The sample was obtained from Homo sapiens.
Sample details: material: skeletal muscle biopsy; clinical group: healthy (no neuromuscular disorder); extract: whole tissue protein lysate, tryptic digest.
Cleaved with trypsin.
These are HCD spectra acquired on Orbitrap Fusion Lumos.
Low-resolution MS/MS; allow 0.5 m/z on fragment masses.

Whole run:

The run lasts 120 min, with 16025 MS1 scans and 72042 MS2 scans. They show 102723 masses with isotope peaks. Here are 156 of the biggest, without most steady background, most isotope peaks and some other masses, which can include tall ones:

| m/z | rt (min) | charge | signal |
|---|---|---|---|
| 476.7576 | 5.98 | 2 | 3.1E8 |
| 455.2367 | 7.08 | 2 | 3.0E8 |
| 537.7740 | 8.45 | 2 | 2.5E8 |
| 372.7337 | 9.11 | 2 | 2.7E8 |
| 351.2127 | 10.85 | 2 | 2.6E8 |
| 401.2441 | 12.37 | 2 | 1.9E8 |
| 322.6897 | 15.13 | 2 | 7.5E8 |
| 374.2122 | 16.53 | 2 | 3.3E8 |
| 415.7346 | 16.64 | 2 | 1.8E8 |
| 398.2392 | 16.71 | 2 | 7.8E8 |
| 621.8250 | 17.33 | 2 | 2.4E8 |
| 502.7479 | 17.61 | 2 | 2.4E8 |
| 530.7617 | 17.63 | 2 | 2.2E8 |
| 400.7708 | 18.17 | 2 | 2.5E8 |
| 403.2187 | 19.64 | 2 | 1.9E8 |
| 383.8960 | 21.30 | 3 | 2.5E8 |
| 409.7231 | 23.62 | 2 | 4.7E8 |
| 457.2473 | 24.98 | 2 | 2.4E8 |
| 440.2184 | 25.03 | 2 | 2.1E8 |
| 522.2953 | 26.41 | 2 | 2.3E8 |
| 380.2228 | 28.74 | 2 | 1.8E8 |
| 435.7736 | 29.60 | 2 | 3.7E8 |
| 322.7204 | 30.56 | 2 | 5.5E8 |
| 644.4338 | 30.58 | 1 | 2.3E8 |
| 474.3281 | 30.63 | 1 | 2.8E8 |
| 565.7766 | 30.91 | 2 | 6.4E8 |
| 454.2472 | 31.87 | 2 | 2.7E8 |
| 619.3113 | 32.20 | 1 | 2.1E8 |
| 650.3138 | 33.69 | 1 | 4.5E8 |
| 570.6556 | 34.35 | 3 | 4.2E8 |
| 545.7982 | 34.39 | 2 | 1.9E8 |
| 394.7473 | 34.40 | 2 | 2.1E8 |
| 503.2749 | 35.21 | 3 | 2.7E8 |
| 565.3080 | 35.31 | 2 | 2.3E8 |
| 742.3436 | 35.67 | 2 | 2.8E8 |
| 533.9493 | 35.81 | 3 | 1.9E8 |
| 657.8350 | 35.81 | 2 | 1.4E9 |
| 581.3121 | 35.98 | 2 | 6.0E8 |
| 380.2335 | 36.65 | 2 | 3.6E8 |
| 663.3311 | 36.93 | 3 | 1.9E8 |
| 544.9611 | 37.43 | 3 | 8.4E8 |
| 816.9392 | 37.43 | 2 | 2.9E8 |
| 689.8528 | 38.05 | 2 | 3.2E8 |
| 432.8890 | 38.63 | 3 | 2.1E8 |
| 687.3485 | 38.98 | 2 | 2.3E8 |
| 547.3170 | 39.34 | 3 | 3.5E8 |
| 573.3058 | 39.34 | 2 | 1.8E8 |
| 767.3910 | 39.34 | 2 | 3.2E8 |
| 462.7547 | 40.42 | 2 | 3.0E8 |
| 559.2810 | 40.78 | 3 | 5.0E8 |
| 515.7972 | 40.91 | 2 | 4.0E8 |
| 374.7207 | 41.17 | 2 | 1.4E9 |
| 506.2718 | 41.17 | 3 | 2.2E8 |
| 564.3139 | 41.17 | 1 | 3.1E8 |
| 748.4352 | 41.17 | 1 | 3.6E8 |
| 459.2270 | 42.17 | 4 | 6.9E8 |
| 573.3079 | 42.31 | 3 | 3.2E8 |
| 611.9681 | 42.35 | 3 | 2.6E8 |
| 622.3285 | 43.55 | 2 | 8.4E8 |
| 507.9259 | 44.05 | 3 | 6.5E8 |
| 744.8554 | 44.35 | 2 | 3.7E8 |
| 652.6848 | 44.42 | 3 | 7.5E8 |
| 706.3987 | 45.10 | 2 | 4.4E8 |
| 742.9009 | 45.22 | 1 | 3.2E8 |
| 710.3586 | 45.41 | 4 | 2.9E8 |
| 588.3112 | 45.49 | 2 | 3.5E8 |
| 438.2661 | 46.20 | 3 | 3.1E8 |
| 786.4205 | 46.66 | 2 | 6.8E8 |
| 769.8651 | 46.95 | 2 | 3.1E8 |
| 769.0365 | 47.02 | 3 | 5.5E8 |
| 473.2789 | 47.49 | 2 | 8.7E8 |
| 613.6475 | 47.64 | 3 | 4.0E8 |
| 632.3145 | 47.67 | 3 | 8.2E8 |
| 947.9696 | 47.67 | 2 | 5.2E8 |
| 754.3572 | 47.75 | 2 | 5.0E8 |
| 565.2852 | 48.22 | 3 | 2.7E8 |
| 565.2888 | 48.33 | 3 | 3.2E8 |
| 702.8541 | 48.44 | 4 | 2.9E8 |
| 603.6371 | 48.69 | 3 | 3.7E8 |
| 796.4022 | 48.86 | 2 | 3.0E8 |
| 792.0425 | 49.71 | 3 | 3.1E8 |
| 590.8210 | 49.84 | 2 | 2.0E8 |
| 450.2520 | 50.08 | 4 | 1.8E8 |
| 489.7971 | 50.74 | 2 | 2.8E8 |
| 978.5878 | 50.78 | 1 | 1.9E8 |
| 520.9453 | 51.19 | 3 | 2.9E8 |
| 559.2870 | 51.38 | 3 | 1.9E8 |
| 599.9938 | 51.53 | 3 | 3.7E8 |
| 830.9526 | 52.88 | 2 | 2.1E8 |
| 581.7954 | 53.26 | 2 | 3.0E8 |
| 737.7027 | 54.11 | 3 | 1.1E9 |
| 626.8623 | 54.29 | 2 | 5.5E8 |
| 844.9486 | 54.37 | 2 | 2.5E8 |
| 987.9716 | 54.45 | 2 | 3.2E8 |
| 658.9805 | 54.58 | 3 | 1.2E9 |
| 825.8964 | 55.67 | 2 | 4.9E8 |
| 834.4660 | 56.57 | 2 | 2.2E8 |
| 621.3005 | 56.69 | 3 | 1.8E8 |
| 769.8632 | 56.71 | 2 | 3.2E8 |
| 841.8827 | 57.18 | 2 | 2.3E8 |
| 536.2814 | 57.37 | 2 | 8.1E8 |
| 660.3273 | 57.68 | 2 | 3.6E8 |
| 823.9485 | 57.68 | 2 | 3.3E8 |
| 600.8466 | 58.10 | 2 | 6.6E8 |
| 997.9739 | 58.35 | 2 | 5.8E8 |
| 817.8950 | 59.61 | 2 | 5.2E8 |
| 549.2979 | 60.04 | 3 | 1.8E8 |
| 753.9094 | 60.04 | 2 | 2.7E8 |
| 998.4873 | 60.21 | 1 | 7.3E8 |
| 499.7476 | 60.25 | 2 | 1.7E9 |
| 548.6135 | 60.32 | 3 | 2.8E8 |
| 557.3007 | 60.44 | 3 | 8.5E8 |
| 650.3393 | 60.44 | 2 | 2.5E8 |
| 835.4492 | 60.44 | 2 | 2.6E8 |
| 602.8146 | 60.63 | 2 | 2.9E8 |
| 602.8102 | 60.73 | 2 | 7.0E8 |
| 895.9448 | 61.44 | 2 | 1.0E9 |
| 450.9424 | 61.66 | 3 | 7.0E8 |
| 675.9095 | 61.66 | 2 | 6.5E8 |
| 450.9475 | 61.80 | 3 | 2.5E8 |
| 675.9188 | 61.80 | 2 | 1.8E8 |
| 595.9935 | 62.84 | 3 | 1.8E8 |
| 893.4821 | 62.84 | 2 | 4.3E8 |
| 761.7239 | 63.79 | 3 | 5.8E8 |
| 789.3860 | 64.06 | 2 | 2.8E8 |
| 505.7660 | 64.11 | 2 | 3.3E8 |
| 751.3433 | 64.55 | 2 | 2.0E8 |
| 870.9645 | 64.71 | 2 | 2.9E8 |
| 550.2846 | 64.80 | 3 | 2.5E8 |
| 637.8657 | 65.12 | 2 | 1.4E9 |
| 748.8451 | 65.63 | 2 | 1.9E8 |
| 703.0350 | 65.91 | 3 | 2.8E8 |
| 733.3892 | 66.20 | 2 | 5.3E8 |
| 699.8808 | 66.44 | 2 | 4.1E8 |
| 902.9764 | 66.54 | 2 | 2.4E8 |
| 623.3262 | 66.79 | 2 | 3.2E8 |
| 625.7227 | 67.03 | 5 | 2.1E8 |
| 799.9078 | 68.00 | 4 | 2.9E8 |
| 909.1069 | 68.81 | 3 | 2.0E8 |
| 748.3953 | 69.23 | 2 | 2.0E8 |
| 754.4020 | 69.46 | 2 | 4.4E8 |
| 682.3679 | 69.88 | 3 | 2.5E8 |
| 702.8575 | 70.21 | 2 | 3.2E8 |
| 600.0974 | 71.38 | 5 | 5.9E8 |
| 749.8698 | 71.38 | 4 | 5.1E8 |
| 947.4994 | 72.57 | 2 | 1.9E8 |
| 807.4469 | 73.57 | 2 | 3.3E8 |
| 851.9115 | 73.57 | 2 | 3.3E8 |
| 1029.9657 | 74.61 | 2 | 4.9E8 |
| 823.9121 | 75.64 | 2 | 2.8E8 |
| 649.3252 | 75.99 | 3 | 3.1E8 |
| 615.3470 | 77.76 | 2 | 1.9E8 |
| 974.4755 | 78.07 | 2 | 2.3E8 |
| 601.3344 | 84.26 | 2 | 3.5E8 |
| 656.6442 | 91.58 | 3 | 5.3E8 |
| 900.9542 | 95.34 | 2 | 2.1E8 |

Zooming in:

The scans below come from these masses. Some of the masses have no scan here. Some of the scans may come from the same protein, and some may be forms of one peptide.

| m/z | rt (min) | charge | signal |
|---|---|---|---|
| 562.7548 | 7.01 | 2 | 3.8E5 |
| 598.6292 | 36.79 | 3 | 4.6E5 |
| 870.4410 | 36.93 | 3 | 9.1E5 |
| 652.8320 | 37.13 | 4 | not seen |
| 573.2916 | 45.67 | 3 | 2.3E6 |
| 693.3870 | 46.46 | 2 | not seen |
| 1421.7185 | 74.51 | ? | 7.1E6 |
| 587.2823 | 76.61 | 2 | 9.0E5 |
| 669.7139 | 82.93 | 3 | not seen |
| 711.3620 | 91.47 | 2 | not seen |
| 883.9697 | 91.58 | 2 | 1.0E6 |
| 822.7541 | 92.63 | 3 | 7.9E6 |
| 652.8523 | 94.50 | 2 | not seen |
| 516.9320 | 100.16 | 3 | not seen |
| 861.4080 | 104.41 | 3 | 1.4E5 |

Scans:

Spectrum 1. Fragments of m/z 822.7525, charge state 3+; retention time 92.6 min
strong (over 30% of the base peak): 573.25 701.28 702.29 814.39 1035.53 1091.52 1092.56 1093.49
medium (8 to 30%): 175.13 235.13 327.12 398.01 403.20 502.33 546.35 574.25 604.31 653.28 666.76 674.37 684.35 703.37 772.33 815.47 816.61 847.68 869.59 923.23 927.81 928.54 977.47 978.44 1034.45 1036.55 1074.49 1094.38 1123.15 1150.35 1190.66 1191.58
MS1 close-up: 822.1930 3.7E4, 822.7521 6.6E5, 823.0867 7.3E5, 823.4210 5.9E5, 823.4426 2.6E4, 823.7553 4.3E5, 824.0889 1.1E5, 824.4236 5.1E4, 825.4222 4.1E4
Ion assignments: 175.13 [y(1) +R] | 403.20 [y(3) +LD] | 502.33 [y(4) +V] | 573.25 [y(5) +A] | 701.28 [y(6) +Q] | 814.39 [y(7) +I] | 977.47 [y(8) +Y] | 1034.45 [y(9) +G] | 1091.52 [y(10) +G] | 546.35 [y(10)^2+] | 1190.66 [y(11) +V] | 653.28 [y(12)^2+ +N] | 1035.53 [y(18)^2+] | 1092.56 [y(19)^2+ +D] | 398.01 [b(4)] | 772.33 [b(7) +FNL] | 1074.49 [y(10)-NH3] | 815.47 [y(7) 13C] | 1191.58 [y(11) 13C]
Best candidate: APNDFNLKDFNVGGYIQAVLDR
P(correct): 99%
Protein: Glycogen phosphorylase, muscle form (PYGM, P11217)

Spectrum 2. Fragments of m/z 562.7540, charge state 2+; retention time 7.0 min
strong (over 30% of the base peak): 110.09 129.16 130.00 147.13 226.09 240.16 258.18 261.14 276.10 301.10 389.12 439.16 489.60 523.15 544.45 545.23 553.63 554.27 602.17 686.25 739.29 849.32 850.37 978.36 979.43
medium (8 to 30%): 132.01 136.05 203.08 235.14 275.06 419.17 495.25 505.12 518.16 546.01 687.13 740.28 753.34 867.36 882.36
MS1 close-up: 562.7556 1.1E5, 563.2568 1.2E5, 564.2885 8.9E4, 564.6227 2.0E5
Ion assignments: 147.13 [y(1) +K] | 276.10 [y(2) +E] | 439.16 [y(3) +Y] | 602.17 [y(4) +Y] | 739.29 [y(5) +H] | 867.36 [y(6) +Q] | 258.18 [b(2) +(+27.99)-TQ] | 523.15 [b(4) +QH] | 686.25 [b(5) +Y] | 849.32 [b(6) +Y] | 978.36 [b(7) +E] | 129.16 [y(1)-H2O] | 505.12 [b(4)-H2O] | 495.25 [a(4)] | 553.63 [prec-H2O^2+] | 110.09 [H immonium] | 136.05 [Y immonium] | 687.13 [b(5) 13C] | 740.28 [y(5) 13C] | 979.43 [b(7) 13C]
Best candidate: (+27.99)-TQQHYYEK
P(correct): 85%
Protein: Glycogen phosphorylase, muscle form (PYGM, P11217)

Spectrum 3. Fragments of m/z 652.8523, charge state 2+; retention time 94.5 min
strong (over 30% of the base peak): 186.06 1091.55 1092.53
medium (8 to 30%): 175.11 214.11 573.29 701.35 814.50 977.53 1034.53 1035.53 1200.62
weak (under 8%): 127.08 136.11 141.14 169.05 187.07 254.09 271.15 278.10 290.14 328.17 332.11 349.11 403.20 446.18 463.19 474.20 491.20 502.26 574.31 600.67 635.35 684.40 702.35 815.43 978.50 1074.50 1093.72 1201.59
Against scan 1, the neutral mass is about 1161.55 Da lighter. Recurring here: that scan's y(3), y(4), y(5), y(6), y(7), y(8), y(9) and y(10).
Ion assignments: 175.11 [y(1) +R] | 290.14 [y(2) +D] | 403.20 [y(3) +L] | 502.26 [y(4) +V] | 573.29 [y(5) +A] | 701.35 [y(6) +Q] | 814.50 [y(7) +I] | 977.53 [y(8) +Y] | 1034.53 [y(9) +G] | 1091.55 [y(10) +G] | 214.11 [b(2) +NV] | 271.15 [b(3) +G] | 328.17 [b(4) +G] | 491.20 [b(5) +Y] | 684.40 [y(6)-NH3] | 1074.50 [y(10)-NH3] | 254.09 [b(3)-NH3] | 474.20 [b(5)-NH3] | 186.06 [a(2)] | 463.19 [a(5)] | 136.11 [Y immonium] | 574.31 [y(5) 13C] | 702.35 [y(6) 13C] | 815.43 [y(7) 13C] | 978.50 [y(8) 13C] | 1035.53 [y(9) 13C] | 1092.53 [y(10) 13C]
Best candidate: NVGGYIQAVLDR
P(correct): 99%
Protein: Glycogen phosphorylase, muscle form (PYGM, P11217)

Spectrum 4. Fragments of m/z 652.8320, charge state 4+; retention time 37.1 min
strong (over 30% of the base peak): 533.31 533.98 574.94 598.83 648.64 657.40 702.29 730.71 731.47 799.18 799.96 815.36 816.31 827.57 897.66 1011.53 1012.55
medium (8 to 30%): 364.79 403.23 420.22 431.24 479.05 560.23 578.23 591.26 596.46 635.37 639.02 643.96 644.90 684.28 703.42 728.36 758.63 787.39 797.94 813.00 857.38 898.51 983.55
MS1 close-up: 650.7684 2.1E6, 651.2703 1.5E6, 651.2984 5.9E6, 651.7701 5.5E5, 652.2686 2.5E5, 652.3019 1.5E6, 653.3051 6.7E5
Ion assignments: 403.23 [y(4)] | 591.26 [y(6) +TS] | 728.36 [y(7) +H] | 364.79 [y(7)^2+] | 857.38 [y(8) +E] | 657.40 [y(12)^2+] | 730.71 [y(13)^2+ +F] | 799.18 [y(14)^2+ +H] | 533.31 [y(14)^3+] | 897.66 [y(16)^2+ +PV] | 598.83 [y(16)^3+] | 702.29 [b(6)] | 815.36 [b(7) +L] | 1011.53 [b(9) +PV] | 574.94 [b(10)^2+ +H] | 758.63 [b(13)^2+ +FYG] | 797.94 [b(21)^3+] | 684.28 [b(6)-H2O] | 787.39 [a(7)] | 983.55 [a(9)] | 703.42 [b(6) 13C] | 816.31 [b(7) 13C] | 1012.55 [b(9) 13C]
Best candidate: ARPEFTLPVHFYGHVEHTSQGAK
P(correct): 99%
Protein: Glycogen phosphorylase, muscle form (PYGM, P11217)

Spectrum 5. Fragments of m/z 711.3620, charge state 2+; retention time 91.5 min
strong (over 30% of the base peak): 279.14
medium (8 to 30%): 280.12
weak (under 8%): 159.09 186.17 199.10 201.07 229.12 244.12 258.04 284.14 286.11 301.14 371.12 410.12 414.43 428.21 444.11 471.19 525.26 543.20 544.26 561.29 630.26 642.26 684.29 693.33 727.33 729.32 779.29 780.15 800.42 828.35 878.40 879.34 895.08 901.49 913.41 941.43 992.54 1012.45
Ion assignments: 279.14 [y(2) +PY] | 410.12 [y(3) +M] | 693.33 [y(6) +VLA] | 286.11 [b(2) +WV] | 630.26 [b(5) +DTQ] | 729.32 [b(6) +V] | 828.35 [b(7) +V] | 941.43 [b(8) +L] | 1012.45 [b(9) +A] | 258.04 [a(2)] | 800.42 [a(7)]
Best candidate: WVDTQVVLAMPY
P(correct): 99%
Protein: Glycogen phosphorylase, muscle form (PYGM, P11217)

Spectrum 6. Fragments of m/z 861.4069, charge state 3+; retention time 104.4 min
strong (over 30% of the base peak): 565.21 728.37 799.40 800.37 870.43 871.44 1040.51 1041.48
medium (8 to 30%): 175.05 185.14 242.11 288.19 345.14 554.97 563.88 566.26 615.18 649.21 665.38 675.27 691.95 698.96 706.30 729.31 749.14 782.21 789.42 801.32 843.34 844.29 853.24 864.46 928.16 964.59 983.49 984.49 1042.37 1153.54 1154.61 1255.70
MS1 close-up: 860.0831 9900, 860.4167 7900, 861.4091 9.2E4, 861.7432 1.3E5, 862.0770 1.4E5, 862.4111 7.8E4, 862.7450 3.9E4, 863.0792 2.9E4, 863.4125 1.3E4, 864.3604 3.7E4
Ion assignments: 175.05 [y(1) +R] | 288.19 [y(2) +I] | 345.14 [y(3) +G] | 565.21 [y(5) +GY] | 728.37 [y(6) +Y] | 799.40 [y(7) +A] | 870.43 [y(8) +A] | 983.49 [y(9) +L] | 1040.51 [y(10) +G] | 1153.54 [y(11) +L] | 185.14 [b(2) +LA] | 563.88 [b(8)^2+] | 928.16 [b(16)^2+] | 706.30 [b(11)-H2O^2+] | 566.26 [y(5) 13C] | 729.31 [y(6) 13C] | 984.49 [y(9) 13C] | 1041.48 [y(10) 13C] | 1154.61 [y(11) 13C]
Best candidate: LAAC(+305.07)FLDSMATLGLAAYGYGIR
P(correct): 80%
Protein: Glycogen phosphorylase, muscle form (PYGM, P11217) (or a close relative), if the peptide is right

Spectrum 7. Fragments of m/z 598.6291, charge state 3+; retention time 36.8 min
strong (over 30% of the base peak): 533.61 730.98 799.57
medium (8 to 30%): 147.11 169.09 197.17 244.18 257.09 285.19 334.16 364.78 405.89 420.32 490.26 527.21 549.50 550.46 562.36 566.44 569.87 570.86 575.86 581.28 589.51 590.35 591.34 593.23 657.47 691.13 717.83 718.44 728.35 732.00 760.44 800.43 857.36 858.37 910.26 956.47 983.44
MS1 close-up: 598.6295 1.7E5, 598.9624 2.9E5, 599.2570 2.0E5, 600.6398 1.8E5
Relative to scan 4, the neutral mass is about 814.43 Da lighter. Shared peaks include that scan's y(6), y(7), y(7)^2+, y(8), y(12)^2+, y(13)^2+ and y(14)^2+. Moved by the same mass: scan 4's b(9) to 197.17 (b(2) here).
Ion assignments: 147.11 [y(1) +K] | 490.26 [y(5)] | 591.34 [y(6) +T] | 728.35 [y(7) +H] | 364.78 [y(7)^2+] | 857.36 [y(8) +E] | 956.47 [y(9) +V] | 575.86 [y(11)^2+ +GH] | 657.47 [y(12)^2+ +Y] | 730.98 [y(13)^2+ +F] | 799.57 [y(14)^2+ +H] | 197.17 [b(2) +PV] | 334.16 [b(3) +H] | 760.44 [b(13)^2+] | 169.09 [a(2)] | 533.61 [b(9)^2+ or y(14)^3+] | 858.37 [y(8) 13C]
Best candidate: PVHFYGHVEHTSQGAK
P(correct): 99%
Protein: Glycogen phosphorylase, muscle form (PYGM, P11217)

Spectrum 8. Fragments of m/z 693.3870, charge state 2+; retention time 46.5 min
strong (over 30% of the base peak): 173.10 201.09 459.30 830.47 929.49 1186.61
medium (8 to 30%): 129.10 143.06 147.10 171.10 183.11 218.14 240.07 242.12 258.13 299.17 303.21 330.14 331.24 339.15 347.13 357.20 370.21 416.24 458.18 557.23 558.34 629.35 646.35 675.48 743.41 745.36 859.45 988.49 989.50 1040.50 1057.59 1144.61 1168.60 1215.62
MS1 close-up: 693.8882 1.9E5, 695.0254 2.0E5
Ion assignments: 147.10 [y(1) +K] | 303.21 [y(2) +K(+27.99)] | 416.24 [y(3) +L] | 646.35 [y(5) +TE] | 745.36 [y(6) +V] | 859.45 [y(7) +N] | 988.49 [y(8) +E] | 1144.61 [y(10) +GV] | 1215.62 [y(11) +A] | 171.10 [b(2) +GL] | 242.12 [b(3) +A] | 299.17 [b(4) +G] | 129.10 [y(1)-H2O] | 629.35 [y(5)-NH3] | 143.06 [a(2)] | 370.21 [a(5)] | 989.50 [y(8) 13C]
Best candidate: GLAGVENVTELK(+27.99)K
P(correct): 90%
Protein: Glycogen phosphorylase, muscle form (PYGM, P11217)

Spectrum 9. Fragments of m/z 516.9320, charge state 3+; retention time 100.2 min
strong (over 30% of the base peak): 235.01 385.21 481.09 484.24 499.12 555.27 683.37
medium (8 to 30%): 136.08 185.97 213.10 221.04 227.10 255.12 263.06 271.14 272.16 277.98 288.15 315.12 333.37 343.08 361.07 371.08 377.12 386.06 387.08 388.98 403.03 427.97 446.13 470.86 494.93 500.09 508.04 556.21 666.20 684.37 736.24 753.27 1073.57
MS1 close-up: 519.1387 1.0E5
Ion assignments: 272.16 [y(2) +D(-18.01)R] | 385.21 [y(3) +L] | 484.24 [y(4) +V] | 555.27 [y(5) +A] | 683.37 [y(6) +Q] | 1073.57 [y(10)] | 263.06 [b(2) +DF] | 377.12 [b(3) +N] | 753.27 [b(7)] | 255.12 [y(2)-NH3] | 736.24 [b(7)-NH3] | 235.01 [a(2)] | 136.08 [Y immonium] | 386.06 [y(3) 13C] | 556.21 [y(5) 13C] | 684.37 [y(6) 13C]
Best candidate: DFNVGGYIQAVLD(-18.01)R
P(correct): 90%
Protein: Glycogen phosphorylase, muscle form (PYGM, P11217)

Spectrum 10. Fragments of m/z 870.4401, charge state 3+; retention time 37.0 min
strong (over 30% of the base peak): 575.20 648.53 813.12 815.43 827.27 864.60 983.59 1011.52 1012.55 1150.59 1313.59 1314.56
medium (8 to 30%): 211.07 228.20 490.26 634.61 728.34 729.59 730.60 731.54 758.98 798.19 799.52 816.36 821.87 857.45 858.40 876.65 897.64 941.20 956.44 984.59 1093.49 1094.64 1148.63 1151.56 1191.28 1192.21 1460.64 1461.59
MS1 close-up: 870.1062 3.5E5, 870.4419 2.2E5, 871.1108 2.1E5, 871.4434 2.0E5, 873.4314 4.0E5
Ion assignments: 490.26 [y(5)] | 728.34 [y(7) +HT] | 857.45 [y(8) +E] | 956.44 [y(9) +V] | 1093.49 [y(10) +H] | 1150.59 [y(11) +G] | 1313.59 [y(12) +Y] | 1460.64 [y(13) +F] | 799.52 [y(14)^2+ +H] | 897.64 [y(16)^2+ +PV] | 1191.28 [y(21)^2+] | 228.20 [b(2) +AR] | 815.43 [b(7)] | 1011.52 [b(9) +PV] | 1148.63 [b(10) +H] | 648.53 [b(11)^2+ +F] | 827.27 [b(14)^2+ +YGH] | 876.65 [b(15)^2+ +V] | 941.20 [b(16)^2+ +E] | 211.07 [b(2)-NH3] | 1094.64 [b(19)-H2O^2+] | 983.59 [a(9)] | 816.36 [b(7) 13C] | 1012.55 [b(9) 13C] | 1151.56 [y(11) 13C] | 1314.56 [y(12) 13C] | 1461.59 [y(13) 13C]
Best candidate: ARPEFTLPVHFYGHVEHTSQGAK at M+1
P(correct): 90%
Protein: Glycogen phosphorylase, muscle form (PYGM, P11217)

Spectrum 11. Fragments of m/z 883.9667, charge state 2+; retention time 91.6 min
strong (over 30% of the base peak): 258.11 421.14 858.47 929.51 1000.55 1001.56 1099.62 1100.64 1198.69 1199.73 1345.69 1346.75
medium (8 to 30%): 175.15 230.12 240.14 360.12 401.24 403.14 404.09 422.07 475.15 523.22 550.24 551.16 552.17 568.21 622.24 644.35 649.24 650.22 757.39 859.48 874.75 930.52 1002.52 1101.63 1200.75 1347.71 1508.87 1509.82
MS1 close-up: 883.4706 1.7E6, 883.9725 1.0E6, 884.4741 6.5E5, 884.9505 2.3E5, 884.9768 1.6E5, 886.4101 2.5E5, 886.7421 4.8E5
Ion assignments: 175.15 [y(1) +R] | 401.24 [y(3) +II] | 644.35 [y(5) +QD] | 757.39 [y(6) +L] | 858.47 [y(7) +T] | 929.51 [y(8) +A] | 1000.55 [y(9) +A] | 1099.62 [y(10) +V] | 1198.69 [y(11) +V] | 1345.69 [y(12) +F] | 1508.87 [y(13) +Y] | 258.11 [b(2) +QE] | 421.14 [b(3) +Y] | 568.21 [b(4) +F] | 240.14 [b(2)-H2O] | 403.14 [b(3)-H2O] | 404.09 [b(3)-NH3] | 550.24 [b(4)-H2O] | 551.16 [b(4)-NH3] | 649.24 [b(5)-H2O] | 650.22 [b(5)-NH3] | 230.12 [a(2)] | 874.75 [prec-H2O^2+] | 422.07 [b(3) 13C] | 859.48 [y(7) 13C] | 930.52 [y(8) 13C] | 1001.56 [y(9) 13C] | 1199.73 [y(11) 13C] | 1346.75 [y(12) 13C]
Best candidate: QEYFVVAATLQDIIR at M+1
P(correct): 65%
Protein: Glycogen phosphorylase, muscle form (PYGM, P11217) (or a close relative), if the peptide is right

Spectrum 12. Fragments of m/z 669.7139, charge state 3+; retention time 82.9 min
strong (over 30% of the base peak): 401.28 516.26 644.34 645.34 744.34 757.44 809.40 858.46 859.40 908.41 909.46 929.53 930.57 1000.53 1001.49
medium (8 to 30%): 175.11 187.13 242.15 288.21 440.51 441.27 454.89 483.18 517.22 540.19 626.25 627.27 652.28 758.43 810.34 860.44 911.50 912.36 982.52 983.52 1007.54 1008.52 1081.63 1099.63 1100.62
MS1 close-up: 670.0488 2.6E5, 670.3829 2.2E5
Ion assignments: 175.11 [y(1) +R] | 288.21 [y(2) +I] | 401.28 [y(3) +I] | 516.26 [y(4) +D] | 644.34 [y(5) +Q] | 757.44 [y(6) +L] | 858.46 [y(7) +T] | 929.53 [y(8) +A] | 1000.53 [y(9) +A] | 1099.63 [y(10) +V] | 242.15 [b(2) +LK] | 809.40 [b(6)] | 908.41 [b(7) +V] | 454.89 [b(7)^2+] | 1007.54 [b(8) +V] | 540.19 [b(9)^2+ +A] | 911.50 [y(8)-H2O] | 982.52 [y(9)-H2O] | 1081.63 [y(10)-H2O] | 517.22 [y(4) 13C] | 645.34 [y(5) 13C] | 758.43 [y(6) 13C] | 810.34 [b(6) 13C] | 859.40 [y(7) 13C] | 930.57 [y(8) 13C] | 1001.49 [y(9) 13C] | 1008.52 [b(8) 13C] | 1100.62 [y(10) 13C]
Best candidate: LKQEYFVVAATLQDIIR
P(correct): 99%
Protein: Glycogen phosphorylase, muscle form (PYGM, P11217) (or a close relative)

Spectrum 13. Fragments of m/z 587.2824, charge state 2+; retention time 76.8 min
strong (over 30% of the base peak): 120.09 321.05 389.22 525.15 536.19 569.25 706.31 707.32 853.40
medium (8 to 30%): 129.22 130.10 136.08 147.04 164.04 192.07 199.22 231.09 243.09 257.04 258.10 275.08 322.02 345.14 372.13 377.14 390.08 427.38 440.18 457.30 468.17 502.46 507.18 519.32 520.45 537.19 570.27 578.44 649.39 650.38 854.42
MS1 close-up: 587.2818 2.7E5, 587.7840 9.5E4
Ion assignments: 147.04 [y(1) +K] | 275.08 [y(2) +Q] | 389.22 [y(3) +N] | 536.19 [y(4) +F] | 649.39 [y(5) +I] | 706.31 [y(6) +G] | 853.40 [y(7) +F] | 427.38 [y(7)^2+] | 192.07 [b(1) +(+27.99)-Y] | 321.05 [b(2) +E] | 468.17 [b(3) +F] | 525.15 [b(4) +G] | 257.04 [y(2)-H2O] | 258.10 [y(2)-NH3] | 372.13 [y(3)-NH3] | 507.18 [b(4)-H2O] | 164.04 [a(1)] | 440.18 [a(3)] | 578.44 [prec-H2O^2+] | 120.09 [F immonium] | 136.08 [Y immonium] | 537.19 [y(4) 13C] | 650.38 [y(5) 13C] | 707.32 [y(6) 13C] | 854.42 [y(7) 13C]
Best candidate: (+27.99)-YEFGIFNQK
P(correct): 90%
Protein: Glycogen phosphorylase, muscle form (PYGM, P11217) (or a close relative)

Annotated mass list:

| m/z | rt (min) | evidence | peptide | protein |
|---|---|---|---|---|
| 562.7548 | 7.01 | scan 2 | (+27.99)-TQQHYYEK | PYGM |
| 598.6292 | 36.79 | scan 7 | PVHFYGHVEHTSQGAK | PYGM |
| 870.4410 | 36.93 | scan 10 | ARPEFTLPVHFYGHVEHTSQGAK at M+1 | PYGM |
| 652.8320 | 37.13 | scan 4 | ARPEFTLPVHFYGHVEHTSQGAK | PYGM |
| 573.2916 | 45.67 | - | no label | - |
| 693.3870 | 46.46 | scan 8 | GLAGVENVTELK(+27.99)K | PYGM |
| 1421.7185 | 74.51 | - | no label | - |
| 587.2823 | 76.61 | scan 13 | (+27.99)-YEFGIFNQK | PYGM (or a close relative) |
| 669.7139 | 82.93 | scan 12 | LKQEYFVVAATLQDIIR | PYGM (or a close relative) |
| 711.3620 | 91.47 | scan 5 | WVDTQVVLAMPY | PYGM |
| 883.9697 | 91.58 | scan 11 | QEYFVVAATLQDIIR at M+1 (uncertain) | PYGM (or a close relative), if the peptide is right |
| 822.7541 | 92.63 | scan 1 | APNDFNLKDFNVGGYIQAVLDR | PYGM |
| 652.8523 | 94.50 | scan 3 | NVGGYIQAVLDR | PYGM |
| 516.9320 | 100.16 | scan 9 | DFNVGGYIQAVLD(-18.01)R | PYGM |
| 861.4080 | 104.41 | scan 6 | LAAC(+305.07)FLDSMATLGLAAYGYGIR (uncertain) | PYGM (or a close relative), if the peptide is right |

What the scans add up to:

- Scans 1, 2, 3, 4, 5, 7, 8, 9, 10, 12 and 13: 10 peptides of Glycogen phosphorylase, muscle form (PYGM, P11217). These scans cover residues 18-30, 71-78, 162-170, 193-227, 249-270 and 294-310 of its 842 residues. 2 of the peptides could also come from a close relative. Scans 6 and 11 may belong here too.